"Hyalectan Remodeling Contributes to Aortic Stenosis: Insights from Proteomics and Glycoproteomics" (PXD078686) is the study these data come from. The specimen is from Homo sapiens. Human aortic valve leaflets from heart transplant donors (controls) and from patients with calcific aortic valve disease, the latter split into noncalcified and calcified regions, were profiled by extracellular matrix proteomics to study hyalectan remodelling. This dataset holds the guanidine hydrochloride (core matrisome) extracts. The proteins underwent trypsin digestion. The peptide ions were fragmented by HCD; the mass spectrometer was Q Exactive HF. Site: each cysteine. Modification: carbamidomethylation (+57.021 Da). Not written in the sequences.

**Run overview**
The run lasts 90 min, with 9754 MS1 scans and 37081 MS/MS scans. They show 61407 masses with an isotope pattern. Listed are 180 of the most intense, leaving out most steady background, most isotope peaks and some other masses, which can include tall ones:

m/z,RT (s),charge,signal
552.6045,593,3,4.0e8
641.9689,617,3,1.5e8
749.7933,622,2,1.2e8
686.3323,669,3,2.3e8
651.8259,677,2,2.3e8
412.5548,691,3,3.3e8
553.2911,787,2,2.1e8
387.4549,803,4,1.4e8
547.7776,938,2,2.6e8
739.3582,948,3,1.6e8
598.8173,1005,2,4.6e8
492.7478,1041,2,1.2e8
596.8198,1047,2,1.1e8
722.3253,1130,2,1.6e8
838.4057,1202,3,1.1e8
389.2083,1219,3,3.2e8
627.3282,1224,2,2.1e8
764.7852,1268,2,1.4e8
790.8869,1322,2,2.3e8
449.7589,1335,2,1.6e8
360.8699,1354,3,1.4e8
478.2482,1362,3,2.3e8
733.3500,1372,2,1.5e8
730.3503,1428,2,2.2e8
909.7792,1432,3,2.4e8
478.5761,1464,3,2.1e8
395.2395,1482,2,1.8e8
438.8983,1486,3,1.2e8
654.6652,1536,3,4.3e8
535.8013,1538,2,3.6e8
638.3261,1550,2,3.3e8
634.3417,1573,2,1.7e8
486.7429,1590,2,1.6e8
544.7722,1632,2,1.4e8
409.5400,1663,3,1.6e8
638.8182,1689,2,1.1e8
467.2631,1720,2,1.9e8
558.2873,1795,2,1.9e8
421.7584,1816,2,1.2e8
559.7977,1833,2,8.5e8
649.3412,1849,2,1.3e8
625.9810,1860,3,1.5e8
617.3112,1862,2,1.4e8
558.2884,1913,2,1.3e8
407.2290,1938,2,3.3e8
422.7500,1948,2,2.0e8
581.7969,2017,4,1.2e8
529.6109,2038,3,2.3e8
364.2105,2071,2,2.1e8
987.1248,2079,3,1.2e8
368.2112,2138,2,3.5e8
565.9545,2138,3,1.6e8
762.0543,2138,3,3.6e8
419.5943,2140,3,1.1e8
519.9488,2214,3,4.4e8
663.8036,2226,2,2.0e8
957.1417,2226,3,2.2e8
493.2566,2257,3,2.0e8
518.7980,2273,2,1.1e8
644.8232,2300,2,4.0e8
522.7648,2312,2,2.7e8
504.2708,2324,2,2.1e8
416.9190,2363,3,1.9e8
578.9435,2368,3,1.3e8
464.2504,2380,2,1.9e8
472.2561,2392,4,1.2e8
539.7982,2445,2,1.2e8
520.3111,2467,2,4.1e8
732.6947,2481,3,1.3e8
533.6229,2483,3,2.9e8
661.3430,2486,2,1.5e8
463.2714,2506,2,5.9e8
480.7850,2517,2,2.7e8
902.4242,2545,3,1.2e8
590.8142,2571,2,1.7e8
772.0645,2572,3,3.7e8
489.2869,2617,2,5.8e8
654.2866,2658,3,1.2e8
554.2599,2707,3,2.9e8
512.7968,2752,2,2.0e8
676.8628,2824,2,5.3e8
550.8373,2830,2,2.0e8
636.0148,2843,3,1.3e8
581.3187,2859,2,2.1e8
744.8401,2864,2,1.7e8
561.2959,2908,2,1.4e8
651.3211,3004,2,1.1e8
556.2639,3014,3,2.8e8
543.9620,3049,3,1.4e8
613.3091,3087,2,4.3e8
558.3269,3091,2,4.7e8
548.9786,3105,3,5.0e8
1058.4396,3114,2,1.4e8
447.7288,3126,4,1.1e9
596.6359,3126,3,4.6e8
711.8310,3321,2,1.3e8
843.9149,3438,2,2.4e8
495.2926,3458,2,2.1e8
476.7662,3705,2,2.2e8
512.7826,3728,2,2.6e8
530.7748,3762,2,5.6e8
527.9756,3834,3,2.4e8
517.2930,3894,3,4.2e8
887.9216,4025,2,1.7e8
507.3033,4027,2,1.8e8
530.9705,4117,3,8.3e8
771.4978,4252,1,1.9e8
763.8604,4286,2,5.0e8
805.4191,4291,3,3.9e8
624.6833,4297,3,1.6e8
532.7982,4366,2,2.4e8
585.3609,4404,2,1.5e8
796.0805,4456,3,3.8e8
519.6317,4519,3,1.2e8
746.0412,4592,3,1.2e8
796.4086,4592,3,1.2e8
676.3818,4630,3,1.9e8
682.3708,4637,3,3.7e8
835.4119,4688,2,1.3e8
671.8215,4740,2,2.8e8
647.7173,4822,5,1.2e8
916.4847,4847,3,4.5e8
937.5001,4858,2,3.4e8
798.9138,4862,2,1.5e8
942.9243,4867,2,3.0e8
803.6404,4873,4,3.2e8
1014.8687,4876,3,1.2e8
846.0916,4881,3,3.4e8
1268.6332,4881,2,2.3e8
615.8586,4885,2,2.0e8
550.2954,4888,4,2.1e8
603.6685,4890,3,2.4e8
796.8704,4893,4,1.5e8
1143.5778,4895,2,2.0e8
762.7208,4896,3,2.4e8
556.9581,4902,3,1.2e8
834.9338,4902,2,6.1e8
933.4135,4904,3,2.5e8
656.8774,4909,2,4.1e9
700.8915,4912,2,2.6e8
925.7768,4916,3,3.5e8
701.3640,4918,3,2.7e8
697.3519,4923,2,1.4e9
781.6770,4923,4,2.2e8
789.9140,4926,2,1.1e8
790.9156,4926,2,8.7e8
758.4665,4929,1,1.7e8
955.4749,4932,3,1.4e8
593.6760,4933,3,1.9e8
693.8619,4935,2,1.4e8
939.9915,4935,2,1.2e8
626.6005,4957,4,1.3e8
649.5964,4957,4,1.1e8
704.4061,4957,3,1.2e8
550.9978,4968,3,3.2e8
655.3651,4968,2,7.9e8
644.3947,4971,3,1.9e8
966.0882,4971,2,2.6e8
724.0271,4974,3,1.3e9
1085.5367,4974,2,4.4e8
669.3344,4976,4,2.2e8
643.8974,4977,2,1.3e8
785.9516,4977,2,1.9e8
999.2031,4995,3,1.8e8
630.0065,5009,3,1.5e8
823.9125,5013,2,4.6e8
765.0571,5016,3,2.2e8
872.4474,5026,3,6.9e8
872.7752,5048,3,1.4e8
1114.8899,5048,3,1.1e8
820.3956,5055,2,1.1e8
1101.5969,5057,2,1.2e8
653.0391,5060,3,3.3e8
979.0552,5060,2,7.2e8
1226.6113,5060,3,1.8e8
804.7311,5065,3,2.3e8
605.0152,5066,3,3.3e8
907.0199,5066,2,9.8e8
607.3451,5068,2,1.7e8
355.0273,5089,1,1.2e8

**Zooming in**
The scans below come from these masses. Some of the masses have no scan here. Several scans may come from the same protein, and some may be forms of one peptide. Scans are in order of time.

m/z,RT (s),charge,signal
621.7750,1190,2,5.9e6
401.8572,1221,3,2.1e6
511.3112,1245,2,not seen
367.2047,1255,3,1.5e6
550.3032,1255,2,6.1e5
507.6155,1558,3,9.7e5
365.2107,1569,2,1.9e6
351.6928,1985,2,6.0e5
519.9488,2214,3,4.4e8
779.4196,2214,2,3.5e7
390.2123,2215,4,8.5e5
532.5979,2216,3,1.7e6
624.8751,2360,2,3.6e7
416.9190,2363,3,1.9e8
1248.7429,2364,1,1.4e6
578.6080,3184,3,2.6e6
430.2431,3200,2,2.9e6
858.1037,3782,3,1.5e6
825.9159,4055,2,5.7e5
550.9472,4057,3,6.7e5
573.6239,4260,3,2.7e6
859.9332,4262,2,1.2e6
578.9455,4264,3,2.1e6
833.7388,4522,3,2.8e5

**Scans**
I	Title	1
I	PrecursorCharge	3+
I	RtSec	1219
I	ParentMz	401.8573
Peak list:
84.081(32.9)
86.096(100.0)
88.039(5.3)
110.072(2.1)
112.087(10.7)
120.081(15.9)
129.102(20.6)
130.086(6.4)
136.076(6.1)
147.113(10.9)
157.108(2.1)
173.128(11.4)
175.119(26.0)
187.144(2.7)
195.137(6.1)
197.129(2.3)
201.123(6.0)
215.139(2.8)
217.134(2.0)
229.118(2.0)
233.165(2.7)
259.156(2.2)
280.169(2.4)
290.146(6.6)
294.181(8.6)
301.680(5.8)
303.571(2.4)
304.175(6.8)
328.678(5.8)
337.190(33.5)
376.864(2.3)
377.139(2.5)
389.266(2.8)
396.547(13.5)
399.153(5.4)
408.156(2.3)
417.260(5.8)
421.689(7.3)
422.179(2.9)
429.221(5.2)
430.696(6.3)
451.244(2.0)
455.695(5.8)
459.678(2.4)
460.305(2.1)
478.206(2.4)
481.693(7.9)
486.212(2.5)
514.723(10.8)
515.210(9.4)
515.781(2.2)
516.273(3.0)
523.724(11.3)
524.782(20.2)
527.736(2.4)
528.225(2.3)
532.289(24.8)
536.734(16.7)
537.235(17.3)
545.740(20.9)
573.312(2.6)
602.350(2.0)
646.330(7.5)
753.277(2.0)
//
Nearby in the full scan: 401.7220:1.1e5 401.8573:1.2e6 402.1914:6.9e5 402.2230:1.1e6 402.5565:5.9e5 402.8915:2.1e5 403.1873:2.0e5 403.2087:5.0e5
Fragment assignments: y1 (147.113), y2 (294.181), y7 2+ (430.696), y9 2+ (545.740), b2 (215.139), b8 2+ (455.695), y1-H2O (129.102), y1-NH3 (130.086), y7-H2O 2+ (421.689), y7-NH3 2+ (422.179), y8-H2O 2+ (486.212), y9-H2O 2+ (536.734), b2-H2O (197.129), a2 (187.144), Imm-K-NH3 (84.081), Imm-L/I (86.096), Imm-D (88.039), Imm-F (120.081), y9-H2O 2+ iso1 (537.235)
Call: ITEIKDGDFK plus a calcium ion in place of two protons (+37.947 Da), site not determined (confidence 0.90)
From: Decorin (DCN, P07585)

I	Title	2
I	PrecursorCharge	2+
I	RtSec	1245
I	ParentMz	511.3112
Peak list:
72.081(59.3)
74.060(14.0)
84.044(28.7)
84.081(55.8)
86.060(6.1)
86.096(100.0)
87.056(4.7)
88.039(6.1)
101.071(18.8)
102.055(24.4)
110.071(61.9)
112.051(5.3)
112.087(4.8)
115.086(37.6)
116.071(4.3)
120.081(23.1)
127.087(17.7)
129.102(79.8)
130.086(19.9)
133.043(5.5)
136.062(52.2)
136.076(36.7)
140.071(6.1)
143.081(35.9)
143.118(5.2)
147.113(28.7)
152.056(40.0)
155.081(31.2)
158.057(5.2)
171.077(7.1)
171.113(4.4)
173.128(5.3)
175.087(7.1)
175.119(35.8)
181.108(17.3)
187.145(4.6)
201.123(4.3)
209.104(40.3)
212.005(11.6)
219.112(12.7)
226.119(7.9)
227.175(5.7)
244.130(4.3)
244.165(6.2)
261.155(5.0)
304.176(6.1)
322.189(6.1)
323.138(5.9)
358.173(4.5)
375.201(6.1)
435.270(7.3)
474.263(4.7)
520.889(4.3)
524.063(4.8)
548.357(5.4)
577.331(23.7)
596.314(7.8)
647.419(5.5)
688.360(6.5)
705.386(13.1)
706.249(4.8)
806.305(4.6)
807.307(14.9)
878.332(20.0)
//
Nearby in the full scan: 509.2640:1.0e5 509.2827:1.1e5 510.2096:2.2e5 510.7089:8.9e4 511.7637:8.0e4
Fragment assignments: y1 (147.113), y2 (261.155), y3 (375.201), y4 (474.263), b2 (209.104), b3 (322.189), b4 (435.270), b5 (548.357), b6 (647.419), y1-H2O (129.102), y1-NH3 (130.086), y2-NH3 (244.130), y3-NH3 (358.173), b3-H2O (304.176), a2 (181.108), Imm-V (72.081), Imm-K-NH3 (84.081), Imm-L/I (86.096), Imm-N (87.056), Imm-H (110.071)
Call: HALILVNNK (confidence 0.99)
From: Decorin (DCN, P07585)

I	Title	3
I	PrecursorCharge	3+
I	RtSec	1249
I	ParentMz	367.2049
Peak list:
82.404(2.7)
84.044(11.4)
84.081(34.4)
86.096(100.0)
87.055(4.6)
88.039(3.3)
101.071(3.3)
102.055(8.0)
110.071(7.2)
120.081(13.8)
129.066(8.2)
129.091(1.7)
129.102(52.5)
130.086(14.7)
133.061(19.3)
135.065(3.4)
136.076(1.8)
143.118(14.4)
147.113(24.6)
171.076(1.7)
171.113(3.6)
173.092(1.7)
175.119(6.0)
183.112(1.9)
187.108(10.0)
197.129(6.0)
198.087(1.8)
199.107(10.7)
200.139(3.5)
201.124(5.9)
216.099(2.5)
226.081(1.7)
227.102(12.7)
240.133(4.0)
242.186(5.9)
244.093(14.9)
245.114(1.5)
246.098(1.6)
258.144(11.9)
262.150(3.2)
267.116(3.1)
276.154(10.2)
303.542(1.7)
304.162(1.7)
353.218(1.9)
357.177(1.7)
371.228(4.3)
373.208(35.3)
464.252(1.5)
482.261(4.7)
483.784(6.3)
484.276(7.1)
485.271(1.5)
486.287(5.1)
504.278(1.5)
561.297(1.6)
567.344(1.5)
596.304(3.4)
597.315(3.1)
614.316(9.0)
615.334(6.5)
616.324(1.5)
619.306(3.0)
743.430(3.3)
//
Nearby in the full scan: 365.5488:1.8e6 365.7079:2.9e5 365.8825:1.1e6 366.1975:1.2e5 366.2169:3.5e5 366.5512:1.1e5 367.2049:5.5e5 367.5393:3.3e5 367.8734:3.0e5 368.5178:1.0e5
Fragment assignments: y1 (147.113), y2 (276.154), y3 (373.208), y3 2+ (187.108), y4 (486.287), y5 (615.334), y6 (743.430), b2 (244.093), b3 (357.177), b4 (485.271), b5 (614.316), y1-H2O (129.102), y1-NH3 (130.086), y2-H2O (258.144), y8-H2O 2+ (483.784), y8-NH3 2+ (484.276), b2-H2O (226.081), b5-H2O (596.304), a1 (88.039), a2 (216.099), int. PE-CO (199.107), int. PE (227.102), int. LK (242.186), int. LKE-H2O (353.218), int. LKE (371.228), Imm-E-H2O (84.044), Imm-K-NH3 (84.081), Imm-L/I (86.096), Imm-Q (101.071), Imm-E (102.055)
Call: N[+0.9840]QLKELPEK (confidence 0.90); else NQ[+0.9840]LKELPEK (confidence 0.10)
From: Decorin (DCN, P07585)

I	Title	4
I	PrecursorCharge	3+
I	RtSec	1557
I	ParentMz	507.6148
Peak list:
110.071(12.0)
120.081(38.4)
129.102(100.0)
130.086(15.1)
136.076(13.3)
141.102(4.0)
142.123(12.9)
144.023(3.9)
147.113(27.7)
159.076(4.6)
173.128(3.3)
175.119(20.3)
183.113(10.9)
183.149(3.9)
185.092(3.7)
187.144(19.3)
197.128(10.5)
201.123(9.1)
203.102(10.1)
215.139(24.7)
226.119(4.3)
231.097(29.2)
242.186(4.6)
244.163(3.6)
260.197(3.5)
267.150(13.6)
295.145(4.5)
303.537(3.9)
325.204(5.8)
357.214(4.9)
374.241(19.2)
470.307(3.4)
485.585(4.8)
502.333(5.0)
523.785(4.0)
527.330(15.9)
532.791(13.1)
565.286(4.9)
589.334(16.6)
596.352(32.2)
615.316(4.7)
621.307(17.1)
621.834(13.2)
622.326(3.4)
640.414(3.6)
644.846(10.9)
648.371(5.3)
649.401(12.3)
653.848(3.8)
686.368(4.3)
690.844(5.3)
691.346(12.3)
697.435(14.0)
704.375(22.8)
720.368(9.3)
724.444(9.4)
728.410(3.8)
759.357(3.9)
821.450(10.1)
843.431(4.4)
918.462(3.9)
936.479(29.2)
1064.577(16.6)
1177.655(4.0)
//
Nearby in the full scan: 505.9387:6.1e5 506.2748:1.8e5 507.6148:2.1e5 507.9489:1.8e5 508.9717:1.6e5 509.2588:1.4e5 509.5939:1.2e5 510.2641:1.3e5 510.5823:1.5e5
Compared with scan 1, this peptide measures about 317.27 Da heavier. The peaks in common include scan 1's b2 and y1. Shifted by that mass, divided by the ion's charge: that scan's y7 2+ to 589.334 (y10 2+ here), y9 2+ to 704.375 (y12 2+ here).
Fragment assignments: y1 (147.113), y2 (260.197), y3 (374.241), y4 (502.333), y5 (649.401), y5 2+ (325.204), y7 (821.450), y8 (936.479), y9 (1064.577), y9 2+ (532.791), y10 (1177.655), y10 2+ (589.334), y11 2+ (653.848), y12 2+ (704.375), b2 (215.139), y1-H2O (129.102), y1-NH3 (130.086), y2-H2O (242.186), y3-NH3 (357.214), y8-H2O (918.462), y9-H2O 2+ (523.785), y11-H2O 2+ (644.846), b2-H2O (197.128), b11-H2O 2+ (622.326), a2 (187.144), int. TE-CO (203.102), int. TE (231.097), Imm-F (120.081)
Call: ITEIKDGDFKNLK (confidence 0.99)
From: Decorin (DCN, P07585)

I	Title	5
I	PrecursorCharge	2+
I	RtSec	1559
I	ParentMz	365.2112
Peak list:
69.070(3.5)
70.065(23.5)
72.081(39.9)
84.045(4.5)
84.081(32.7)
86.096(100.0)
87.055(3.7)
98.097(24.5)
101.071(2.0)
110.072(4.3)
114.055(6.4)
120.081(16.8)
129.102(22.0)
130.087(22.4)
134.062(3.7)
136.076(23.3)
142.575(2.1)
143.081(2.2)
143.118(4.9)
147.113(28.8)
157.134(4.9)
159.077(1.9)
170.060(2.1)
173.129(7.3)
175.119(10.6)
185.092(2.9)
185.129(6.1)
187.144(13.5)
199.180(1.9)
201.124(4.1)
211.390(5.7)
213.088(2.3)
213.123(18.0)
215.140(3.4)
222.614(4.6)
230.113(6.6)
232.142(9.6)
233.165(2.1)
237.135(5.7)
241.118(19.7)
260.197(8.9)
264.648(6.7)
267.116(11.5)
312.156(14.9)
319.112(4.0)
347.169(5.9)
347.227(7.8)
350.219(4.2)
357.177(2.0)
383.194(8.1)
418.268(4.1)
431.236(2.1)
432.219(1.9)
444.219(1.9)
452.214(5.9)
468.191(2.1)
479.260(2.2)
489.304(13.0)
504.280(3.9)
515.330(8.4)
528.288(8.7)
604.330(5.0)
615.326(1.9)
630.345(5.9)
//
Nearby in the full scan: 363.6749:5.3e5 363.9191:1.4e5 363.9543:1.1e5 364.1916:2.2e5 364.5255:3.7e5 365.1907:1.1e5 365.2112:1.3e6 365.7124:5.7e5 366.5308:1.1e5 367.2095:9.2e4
Fragment assignments: y1 (147.113), y2 (260.197), y3 (347.227), y4 (418.268), y5 (489.304), y6 (604.330), b2 (241.118), b3 (312.156), b4 (383.194), y1-H2O (129.102), y1-NH3 (130.087), y4-NH3 2+ (201.124), b5-H2O (452.214), a1 (98.097), a2 (213.123), int. AA (143.081), int. AS (159.077), int. AAS (230.113), Imm-V (72.081), Imm-K-NH3 (84.081), Imm-L/I (86.096)
Call: [+26.0157]-VDAASLK (confidence 0.85)
From: Decorin (DCN, P07585)

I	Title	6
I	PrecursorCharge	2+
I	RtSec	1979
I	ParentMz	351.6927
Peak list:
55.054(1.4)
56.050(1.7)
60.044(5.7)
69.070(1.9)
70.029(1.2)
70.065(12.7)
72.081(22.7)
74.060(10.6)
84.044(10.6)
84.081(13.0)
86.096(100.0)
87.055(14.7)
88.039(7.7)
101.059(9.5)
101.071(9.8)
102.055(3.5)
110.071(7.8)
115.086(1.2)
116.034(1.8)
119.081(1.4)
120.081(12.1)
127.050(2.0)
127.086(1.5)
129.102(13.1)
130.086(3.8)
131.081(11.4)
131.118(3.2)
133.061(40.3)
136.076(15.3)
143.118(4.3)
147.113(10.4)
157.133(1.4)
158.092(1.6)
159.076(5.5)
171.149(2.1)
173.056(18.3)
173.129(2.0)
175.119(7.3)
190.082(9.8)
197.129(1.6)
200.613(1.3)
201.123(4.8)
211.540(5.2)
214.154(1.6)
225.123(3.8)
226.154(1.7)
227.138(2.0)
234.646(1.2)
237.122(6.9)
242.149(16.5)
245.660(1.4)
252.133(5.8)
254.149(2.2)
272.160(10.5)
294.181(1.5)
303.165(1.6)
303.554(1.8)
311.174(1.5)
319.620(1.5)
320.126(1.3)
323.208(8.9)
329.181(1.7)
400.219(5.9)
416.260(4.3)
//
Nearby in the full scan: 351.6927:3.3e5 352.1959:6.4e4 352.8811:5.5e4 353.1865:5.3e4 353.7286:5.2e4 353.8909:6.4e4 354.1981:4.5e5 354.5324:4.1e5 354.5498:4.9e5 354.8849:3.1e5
Fragment assignments: y1 (133.061), y2 (190.082), y3 (303.165), b2 (159.076), b3 (272.160), b4 (400.219), y1-NH3 (116.034), y2-NH3 (173.056), b3-H2O (254.149), a1 (60.044), a2 (131.081), int. IQ-CO (214.154), int. IQ (242.149), Imm-Q-NH3 (84.044), Imm-L/I (86.096), Imm-N (87.055), Imm-Q (101.071)
Call: SAIQLGN (confidence 0.90)
From: Decorin (DCN, P07585)

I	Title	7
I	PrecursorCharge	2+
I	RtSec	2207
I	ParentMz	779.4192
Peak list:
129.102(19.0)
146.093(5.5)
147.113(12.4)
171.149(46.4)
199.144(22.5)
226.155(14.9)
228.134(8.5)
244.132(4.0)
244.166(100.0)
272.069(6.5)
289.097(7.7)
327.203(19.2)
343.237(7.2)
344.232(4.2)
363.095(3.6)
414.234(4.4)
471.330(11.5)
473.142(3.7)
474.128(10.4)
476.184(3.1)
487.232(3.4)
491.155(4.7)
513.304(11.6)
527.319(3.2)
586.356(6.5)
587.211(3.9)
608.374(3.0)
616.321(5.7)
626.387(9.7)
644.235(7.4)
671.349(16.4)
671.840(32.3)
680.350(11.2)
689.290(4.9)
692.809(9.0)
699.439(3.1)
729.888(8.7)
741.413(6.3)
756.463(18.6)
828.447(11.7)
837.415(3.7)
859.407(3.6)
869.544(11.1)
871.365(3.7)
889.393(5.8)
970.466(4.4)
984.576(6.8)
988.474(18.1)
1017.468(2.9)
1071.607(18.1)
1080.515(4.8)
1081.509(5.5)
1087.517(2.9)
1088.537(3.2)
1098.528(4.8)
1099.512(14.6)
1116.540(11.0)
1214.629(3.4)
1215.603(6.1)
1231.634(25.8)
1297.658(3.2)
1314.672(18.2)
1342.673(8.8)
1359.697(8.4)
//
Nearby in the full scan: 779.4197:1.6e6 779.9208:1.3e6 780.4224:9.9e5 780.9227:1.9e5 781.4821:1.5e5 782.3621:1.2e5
Fragment assignments: y1 (147.113), y2 (244.166), y3 (343.237), y4 (471.330), y5 (586.356), y6 (699.439), y7 (756.463), y8 (869.544), y9 (984.576), y10 (1071.607), y11 (1231.634), y11 2+ (616.321), y12 (1359.697), y12 2+ (680.350), y13 2+ (729.888), b2 (199.144), b3 (327.203), b4 (487.232), b6 (689.290), b10 (1087.517), b11 (1215.603), b12 (1314.672), y1-H2O (129.102), y2-H2O (226.155), y12-NH3 (1342.673), y12-H2O 2+ (671.349), y12-NH3 2+ (671.840), a2 (171.149), int. VQ (228.134), int. QC (289.097), int. CSD (363.095), int. GLDK (414.234), int. CSDL (476.184), int. QCSD (491.155)
Call: VVQCSDLGLDKVPK (confidence 0.99)
From: Decorin (DCN, P07585)

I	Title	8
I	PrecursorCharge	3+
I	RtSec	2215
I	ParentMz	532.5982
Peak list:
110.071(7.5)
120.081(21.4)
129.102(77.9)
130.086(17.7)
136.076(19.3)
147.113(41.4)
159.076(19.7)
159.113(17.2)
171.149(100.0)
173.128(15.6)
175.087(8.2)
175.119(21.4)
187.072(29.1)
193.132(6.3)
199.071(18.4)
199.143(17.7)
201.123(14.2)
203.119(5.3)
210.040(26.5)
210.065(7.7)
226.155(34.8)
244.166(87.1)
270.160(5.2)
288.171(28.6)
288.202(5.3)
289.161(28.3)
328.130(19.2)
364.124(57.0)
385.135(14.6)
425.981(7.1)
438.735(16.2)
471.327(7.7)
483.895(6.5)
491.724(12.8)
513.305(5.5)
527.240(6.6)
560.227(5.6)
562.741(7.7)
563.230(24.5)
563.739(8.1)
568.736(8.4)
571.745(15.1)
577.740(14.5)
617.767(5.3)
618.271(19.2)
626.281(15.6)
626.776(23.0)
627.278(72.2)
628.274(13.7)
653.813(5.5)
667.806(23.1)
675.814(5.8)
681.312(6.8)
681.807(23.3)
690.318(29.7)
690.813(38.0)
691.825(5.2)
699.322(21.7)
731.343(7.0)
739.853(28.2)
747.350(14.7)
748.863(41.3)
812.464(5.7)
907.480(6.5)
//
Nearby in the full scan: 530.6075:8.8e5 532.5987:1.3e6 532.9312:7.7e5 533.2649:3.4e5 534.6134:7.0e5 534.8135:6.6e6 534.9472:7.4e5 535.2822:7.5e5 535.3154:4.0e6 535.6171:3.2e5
Relative to scan 7, the neutral mass is about 37.95 Da heavier. Shared peaks include that scan's b2, y1, y2 and y4. Shifted by that mass, divided by the ion's charge: scan 7's y8 to 907.480, y12 2+ to 699.322, y13 2+ to 748.863.
Fragment assignments: y1 (147.113), y2 (244.166), y4 (471.327), y8 (907.480), y12 2+ (699.322), y13 2+ (748.863), b2 (199.143), b11 2+ (627.278), y1-H2O (129.102), y1-NH3 (130.086), y2-H2O (226.155), y11-H2O 2+ (626.281), y11-NH3 2+ (626.776), y12-H2O 2+ (690.318), y12-NH3 2+ (690.813), y13-H2O 2+ (739.853), b11-H2O 2+ (618.271), b12-H2O 2+ (667.806), a2 (171.149)
Call: VVQCSDLGLDKVPK + a calcium ion in place of two protons (+37.947 Da) (site open) (confidence 0.90)
From: Decorin (DCN, P07585)

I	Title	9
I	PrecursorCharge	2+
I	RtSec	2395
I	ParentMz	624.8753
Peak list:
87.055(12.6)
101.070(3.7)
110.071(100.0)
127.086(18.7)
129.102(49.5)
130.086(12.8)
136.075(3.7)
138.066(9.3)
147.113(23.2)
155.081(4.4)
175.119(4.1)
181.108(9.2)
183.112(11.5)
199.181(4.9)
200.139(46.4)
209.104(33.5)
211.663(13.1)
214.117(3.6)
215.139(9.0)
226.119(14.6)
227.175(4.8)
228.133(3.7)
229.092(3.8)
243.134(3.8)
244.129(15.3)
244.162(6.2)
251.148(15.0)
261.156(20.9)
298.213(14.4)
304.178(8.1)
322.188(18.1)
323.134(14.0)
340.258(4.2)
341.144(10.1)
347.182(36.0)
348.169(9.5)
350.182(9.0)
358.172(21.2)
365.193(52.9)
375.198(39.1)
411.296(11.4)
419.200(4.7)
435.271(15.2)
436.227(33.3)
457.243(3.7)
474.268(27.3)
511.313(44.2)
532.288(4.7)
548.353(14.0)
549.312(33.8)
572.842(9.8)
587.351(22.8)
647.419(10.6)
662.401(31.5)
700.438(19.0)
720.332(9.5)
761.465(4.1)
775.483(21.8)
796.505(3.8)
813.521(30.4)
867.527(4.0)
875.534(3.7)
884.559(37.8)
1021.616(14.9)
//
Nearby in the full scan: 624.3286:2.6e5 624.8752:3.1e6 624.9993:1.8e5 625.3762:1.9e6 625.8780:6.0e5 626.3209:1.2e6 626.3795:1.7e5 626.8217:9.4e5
Relative to scan 2, the neutral mass is about 227.13 Da heavier. Shared peaks include that scan's y1, y2, y3 and y4. Shifted by that mass: that scan's b2 to 436.227 (b4 here), b3 to 549.312 (b5 here), b4 to 662.401 (b6 here), b5 to 775.483 (b7 here).
Fragment assignments: y1 (147.113), y2 (261.156), y3 (375.198), y4 (474.268), y5 (587.351), y6 (700.438), y7 (813.521), y8 (884.559), y9 (1021.616), y9 2+ (511.313), b2 (228.133), b3 (365.193), b4 (436.227), b5 (549.312), b6 (662.401), b7 (775.483), y1-H2O (129.102), y1-NH3 (130.086), y2-NH3 (244.129), y3-NH3 (358.172), y4-NH3 (457.243), y7-NH3 (796.505), y8-NH3 (867.527), b3-H2O (347.182), b3-NH3 (348.169), b4-NH3 (419.200), b5-NH3 (532.288), a1 (87.055), a2 (200.139), int. HA-CO (181.108), int. LI-CO (199.181), int. HA (209.104), int. VN (214.117), int. LI (227.175), int. NN (229.092), int. LH (251.148), int. ALI (298.213), int. LHA (322.188), int. LIL (340.258), int. ALIL (411.296), int. LHAL (435.271), Imm-H (110.071)
Call: NLHALILVNNK (confidence 0.99)
From: Decorin (DCN, P07585)

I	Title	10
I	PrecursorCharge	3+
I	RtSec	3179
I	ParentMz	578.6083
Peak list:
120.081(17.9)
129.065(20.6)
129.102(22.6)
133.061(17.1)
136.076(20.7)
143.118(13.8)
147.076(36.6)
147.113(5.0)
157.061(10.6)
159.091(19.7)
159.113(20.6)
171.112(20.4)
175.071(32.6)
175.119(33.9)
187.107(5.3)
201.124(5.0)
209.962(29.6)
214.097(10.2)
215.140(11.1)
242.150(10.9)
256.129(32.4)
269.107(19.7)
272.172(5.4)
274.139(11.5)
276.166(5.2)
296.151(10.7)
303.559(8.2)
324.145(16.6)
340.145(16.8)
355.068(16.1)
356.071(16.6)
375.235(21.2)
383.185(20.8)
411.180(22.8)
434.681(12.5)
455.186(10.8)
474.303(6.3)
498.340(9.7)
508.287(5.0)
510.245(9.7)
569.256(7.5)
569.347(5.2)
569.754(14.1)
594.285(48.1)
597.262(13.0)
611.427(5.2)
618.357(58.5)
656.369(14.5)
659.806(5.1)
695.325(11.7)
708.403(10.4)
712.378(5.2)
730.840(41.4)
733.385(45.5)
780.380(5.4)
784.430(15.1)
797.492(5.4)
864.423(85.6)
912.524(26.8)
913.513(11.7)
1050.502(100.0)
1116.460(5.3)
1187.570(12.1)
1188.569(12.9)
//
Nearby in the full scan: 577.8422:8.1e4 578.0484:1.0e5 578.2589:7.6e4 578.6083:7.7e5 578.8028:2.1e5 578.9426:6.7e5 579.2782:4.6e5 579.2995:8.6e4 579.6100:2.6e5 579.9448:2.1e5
Fragment assignments: y1 (175.119), y2 (276.166), y3 (375.235), y4 (474.303), y6 (618.357), y7 (733.385), y8 (864.423), y9 (1050.502), y10 (1187.570), y10 2+ (594.285), y11 2+ (659.806), y12 2+ (695.325), y13 2+ (730.840), y14 2+ (780.380), b2 (175.071), b3 (274.139), b10 (1116.460), b2-H2O (157.061), b3-H2O (256.129), a2 (147.076), int. VA-CO (143.118), int. SV-CO (159.113), int. VA (171.112), int. SV (187.107), int. VT (201.124), int. VAA (242.150), int. MH (269.107), int. HW-CO (296.151), int. HW (324.145), int. AMH (340.145), int. AAMH (411.180), int. MHW (455.186), Imm-W (159.091), y10 iso1 (1188.569)
Call: SSVAAMHWMDGSVVTR (confidence 0.99)
From: Vitamin K-dependent protein Z (PROZ, P22891)

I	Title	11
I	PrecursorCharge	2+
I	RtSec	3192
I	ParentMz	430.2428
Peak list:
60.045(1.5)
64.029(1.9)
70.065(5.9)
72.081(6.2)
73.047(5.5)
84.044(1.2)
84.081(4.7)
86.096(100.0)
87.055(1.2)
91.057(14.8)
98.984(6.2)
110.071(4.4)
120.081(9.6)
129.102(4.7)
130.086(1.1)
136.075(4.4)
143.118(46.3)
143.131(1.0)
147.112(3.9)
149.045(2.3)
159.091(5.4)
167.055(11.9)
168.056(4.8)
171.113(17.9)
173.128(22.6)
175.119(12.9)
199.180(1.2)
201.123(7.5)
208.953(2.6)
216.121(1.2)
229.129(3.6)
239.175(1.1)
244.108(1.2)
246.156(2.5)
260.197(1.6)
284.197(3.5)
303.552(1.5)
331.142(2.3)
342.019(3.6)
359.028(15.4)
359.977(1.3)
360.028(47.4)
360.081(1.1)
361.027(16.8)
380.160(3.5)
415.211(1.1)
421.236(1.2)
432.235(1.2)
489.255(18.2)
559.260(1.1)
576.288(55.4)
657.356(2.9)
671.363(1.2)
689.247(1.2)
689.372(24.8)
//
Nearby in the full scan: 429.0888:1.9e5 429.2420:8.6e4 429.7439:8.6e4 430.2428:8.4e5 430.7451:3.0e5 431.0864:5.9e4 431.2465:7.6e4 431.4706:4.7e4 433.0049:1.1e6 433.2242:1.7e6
Fragment assignments: y1 (175.119), y2 (246.156), y3 (432.235), y4 (489.255), y5 (576.288), y6 (689.372), b2 (171.113), b3 (284.197), y2-NH3 (229.129), y3-NH3 (415.211), y5-NH3 (559.260), y6-H2O (671.363), a2 (143.118), parent-H2O 2+ (421.236), int. LS-CO (173.128), int. LS (201.123), int. GW (244.108), int. SGW (331.142), Imm-S (60.045), Imm-L/I (86.096), Imm-W (159.091)
Call: GLLSGWAR (confidence 0.99)
From: Vitamin K-dependent protein Z (PROZ, P22891)

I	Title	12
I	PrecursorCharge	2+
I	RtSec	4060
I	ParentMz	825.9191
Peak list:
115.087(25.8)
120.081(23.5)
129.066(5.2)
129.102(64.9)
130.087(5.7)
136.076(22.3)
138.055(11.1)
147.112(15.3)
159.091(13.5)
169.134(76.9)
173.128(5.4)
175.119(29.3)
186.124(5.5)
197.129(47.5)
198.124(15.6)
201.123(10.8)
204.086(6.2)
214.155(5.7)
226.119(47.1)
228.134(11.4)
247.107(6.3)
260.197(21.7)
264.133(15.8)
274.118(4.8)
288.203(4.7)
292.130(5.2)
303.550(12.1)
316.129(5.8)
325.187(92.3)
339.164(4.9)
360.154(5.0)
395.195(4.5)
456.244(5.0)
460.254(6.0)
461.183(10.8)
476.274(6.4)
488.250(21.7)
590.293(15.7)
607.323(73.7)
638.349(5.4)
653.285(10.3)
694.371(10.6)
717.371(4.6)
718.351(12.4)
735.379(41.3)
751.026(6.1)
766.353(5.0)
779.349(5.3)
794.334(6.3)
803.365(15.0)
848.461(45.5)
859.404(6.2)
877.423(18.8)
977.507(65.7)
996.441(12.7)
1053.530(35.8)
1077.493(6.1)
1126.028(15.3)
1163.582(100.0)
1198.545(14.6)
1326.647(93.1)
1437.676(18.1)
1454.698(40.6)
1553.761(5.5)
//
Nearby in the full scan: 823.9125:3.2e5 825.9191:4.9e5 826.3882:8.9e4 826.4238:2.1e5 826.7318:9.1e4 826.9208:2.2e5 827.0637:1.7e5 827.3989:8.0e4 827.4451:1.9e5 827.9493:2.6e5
Fragment assignments: y1 (175.119), y5 (607.323), y6 (735.379), y7 (848.461), y8 (977.507), y9 (1163.582), y10 (1326.647), y11 (1454.698), y12 (1553.761), b2 (197.129), b3 (325.187), b4 (488.250), b6 (803.365), y5-NH3 (590.293), y6-H2O (717.371), y6-NH3 (718.351), y11-NH3 (1437.676), a2 (169.134), a4 (460.254), int. QP-CO (198.124), int. QP (226.119), int. VQ (228.134), int. QY-CO (264.133), int. QY (292.130), int. WE (316.129), Imm-F (120.081), Imm-Y (136.076), Imm-W (159.091)
Call: PVQYWEIQPSTFR (confidence 0.99)
From: Decorin (DCN, P07585)

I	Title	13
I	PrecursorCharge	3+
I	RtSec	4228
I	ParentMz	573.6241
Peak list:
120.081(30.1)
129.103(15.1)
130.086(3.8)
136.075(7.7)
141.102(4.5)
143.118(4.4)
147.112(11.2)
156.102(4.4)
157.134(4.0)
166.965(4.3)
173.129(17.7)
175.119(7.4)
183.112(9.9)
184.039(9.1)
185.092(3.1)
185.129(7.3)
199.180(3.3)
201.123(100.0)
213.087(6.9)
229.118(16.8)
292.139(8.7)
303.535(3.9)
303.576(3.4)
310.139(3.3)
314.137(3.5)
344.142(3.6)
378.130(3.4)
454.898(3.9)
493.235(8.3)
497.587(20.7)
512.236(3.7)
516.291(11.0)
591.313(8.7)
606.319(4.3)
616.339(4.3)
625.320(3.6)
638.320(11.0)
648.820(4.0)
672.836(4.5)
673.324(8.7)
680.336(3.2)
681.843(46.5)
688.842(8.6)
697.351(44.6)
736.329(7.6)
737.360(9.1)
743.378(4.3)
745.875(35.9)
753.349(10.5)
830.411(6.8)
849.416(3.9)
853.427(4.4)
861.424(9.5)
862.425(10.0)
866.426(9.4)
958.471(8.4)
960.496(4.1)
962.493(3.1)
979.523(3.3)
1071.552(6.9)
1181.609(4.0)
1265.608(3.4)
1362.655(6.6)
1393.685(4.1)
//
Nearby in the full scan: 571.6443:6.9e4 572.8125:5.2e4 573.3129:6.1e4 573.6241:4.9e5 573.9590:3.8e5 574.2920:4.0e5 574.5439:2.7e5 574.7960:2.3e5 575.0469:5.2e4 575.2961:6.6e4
Fragment assignments: y1 (147.112), y5 (616.339), y6 (753.349), y7 (866.426), y8 (979.523), y10 (1181.609), y10 2+ (591.313), y11 2+ (648.820), y12 (1393.685), y12 2+ (697.351), y13 2+ (745.875), y13 3+ (497.587), b2 (229.118), b8 (853.427), y1-H2O (129.103), y1-NH3 (130.086), y6-NH3 (736.329), y7-NH3 (849.416), y8-NH3 (962.493), y12-NH3 2+ (688.842), y13-NH3 2+ (737.360), a2 (201.123), int. PD-CO (185.092), int. PD (213.087), int. PPD (310.139), int. PDT (314.137), int. PPDTT (512.236), int. PPDTTL (625.320)
Call: DLPPDTTLLDLQNNK with a sodium ion in place of a proton (+21.982 Da) (unlocalised) (confidence 0.90)
From: Decorin (DCN, P07585)

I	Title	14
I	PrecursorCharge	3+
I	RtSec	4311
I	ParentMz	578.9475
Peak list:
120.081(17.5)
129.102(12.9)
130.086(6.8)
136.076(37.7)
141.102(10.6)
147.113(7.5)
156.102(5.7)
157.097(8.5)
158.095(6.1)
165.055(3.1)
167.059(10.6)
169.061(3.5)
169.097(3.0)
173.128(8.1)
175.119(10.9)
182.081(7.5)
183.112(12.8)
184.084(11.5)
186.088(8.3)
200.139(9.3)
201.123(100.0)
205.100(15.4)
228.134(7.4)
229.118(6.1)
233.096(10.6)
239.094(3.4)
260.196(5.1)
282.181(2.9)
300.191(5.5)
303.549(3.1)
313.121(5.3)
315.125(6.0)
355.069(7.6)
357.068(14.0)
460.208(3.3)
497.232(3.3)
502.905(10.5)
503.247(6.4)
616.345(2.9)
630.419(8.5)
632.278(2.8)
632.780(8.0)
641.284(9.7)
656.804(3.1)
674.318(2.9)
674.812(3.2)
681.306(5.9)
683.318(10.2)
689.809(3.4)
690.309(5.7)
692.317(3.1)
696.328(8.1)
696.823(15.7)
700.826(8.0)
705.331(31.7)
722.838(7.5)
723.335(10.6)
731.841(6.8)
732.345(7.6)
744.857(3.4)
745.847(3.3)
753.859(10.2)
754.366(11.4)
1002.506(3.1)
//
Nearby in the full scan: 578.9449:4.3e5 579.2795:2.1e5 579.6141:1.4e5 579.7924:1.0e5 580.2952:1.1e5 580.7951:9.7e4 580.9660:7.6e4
Fragment assignments: y1 (147.113), y4 (503.247), y5 (616.345), y11 2+ (656.804), y12 2+ (705.331), y13 2+ (753.859), y13 3+ (502.905), b2 (229.118), y1-H2O (129.102), y1-NH3 (130.086), y12-H2O 2+ (696.328), y12-NH3 2+ (696.823), y13-H2O 2+ (744.857), a2 (201.123), y13 2+ iso1 (754.366)
Call: DLPPDTTLLDLQNNK, carrying a potassium ion in place of a proton (+37.956 Da) at an undetermined site (confidence 0.40)
From: Decorin (DCN, P07585), if the peptide is right

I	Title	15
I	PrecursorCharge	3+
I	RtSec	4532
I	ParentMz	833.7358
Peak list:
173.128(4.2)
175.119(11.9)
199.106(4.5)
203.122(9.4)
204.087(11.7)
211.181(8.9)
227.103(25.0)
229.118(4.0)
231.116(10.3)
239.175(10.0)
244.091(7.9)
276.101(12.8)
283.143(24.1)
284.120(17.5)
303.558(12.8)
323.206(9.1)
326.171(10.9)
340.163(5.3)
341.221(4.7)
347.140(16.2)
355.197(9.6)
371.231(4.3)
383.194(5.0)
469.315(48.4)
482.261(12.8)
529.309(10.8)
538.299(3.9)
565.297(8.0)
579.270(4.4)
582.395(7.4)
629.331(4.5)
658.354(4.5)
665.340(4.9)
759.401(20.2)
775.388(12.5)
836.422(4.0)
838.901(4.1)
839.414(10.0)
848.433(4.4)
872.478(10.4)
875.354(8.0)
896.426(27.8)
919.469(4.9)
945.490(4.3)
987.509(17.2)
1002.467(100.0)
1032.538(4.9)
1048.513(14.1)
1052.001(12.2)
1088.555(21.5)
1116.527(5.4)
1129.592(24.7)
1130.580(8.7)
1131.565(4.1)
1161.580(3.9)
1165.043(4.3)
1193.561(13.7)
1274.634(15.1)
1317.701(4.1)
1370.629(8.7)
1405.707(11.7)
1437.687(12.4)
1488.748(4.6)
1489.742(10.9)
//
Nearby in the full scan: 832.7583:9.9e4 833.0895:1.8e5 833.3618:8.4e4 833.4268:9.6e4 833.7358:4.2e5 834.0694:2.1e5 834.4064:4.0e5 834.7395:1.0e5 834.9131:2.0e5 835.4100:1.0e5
Fragment assignments: y1 (175.119), y4 (579.270), y6 (775.388), y8 (945.490), y9 (1032.538), y10 (1129.592), y10 2+ (565.297), y12 (1405.707), y14 2+ (838.901), y15 2+ (896.426), y17 2+ (1002.467), y18 2+ (1052.001), y19 2+ (1116.527), y20 2+ (1165.043), y21 2+ (1193.561), b12 (1370.629), int. PEV (326.171), int. PSLG (355.197), int. GPEV (383.194)
Call: IGPEVPDDRDFEPSLGPVCPFR (confidence 0.99)
From: Decorin (DCN, P07585)

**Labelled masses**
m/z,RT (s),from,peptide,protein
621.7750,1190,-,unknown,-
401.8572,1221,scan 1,ITEIKDGDFK with a calcium ion in place of two protons (+37.947 Da) (unlocalised),DCN
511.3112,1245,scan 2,HALILVNNK,DCN
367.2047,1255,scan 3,N[+0.9840]QLKELPEK (site uncertain),DCN
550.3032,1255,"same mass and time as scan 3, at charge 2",N[+0.9840]QLKELPEK (site uncertain),DCN
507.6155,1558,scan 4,ITEIKDGDFKNLK,DCN
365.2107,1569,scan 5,[+26.0157]-VDAASLK,DCN
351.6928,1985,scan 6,SAIQLGN,DCN
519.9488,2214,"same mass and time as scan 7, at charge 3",VVQCSDLGLDKVPK,DCN
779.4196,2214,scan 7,VVQCSDLGLDKVPK,DCN
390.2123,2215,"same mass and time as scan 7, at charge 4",VVQCSDLGLDKVPK,DCN
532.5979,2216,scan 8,VVQCSDLGLDKVPK with a calcium ion in place of two protons (+37.947 Da); the site is not settled,DCN
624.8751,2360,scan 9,NLHALILVNNK,DCN
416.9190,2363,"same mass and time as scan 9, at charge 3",NLHALILVNNK,DCN
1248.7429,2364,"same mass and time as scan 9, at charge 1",NLHALILVNNK,DCN
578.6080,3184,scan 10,SSVAAMHWMDGSVVTR,PROZ
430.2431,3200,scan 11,GLLSGWAR,PROZ
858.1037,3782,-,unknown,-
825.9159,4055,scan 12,PVQYWEIQPSTFR,DCN
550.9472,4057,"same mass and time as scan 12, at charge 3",PVQYWEIQPSTFR,DCN
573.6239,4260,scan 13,"DLPPDTTLLDLQNNK plus a sodium ion in place of a proton (+21.982 Da), site not determined",DCN
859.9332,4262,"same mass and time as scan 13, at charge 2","DLPPDTTLLDLQNNK plus a sodium ion in place of a proton (+21.982 Da), site not determined",DCN
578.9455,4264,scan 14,"DLPPDTTLLDLQNNK and a potassium ion in place of a proton (+37.956 Da), position not fixed by the fragments (only a guess)","DCN, if the peptide is right"
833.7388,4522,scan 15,IGPEVPDDRDFEPSLGPVCPFR,DCN

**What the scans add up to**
- Scans 1, 2, 3, 4, 5, 6, 7, 8, 9, 12, 13 and 15: 11 peptides of Decorin (DCN, P07585). These scans cover residues 36-57, 64-116, 139-147, 236-242, 333-345 and 351-357 of its 359 residues. Scan 14 may belong here too.
- Scans 10 and 11: 2 peptides of Vitamin K-dependent protein Z (PROZ, P22891). These scans cover residues 298-305 and 344-359 of its 400 residues.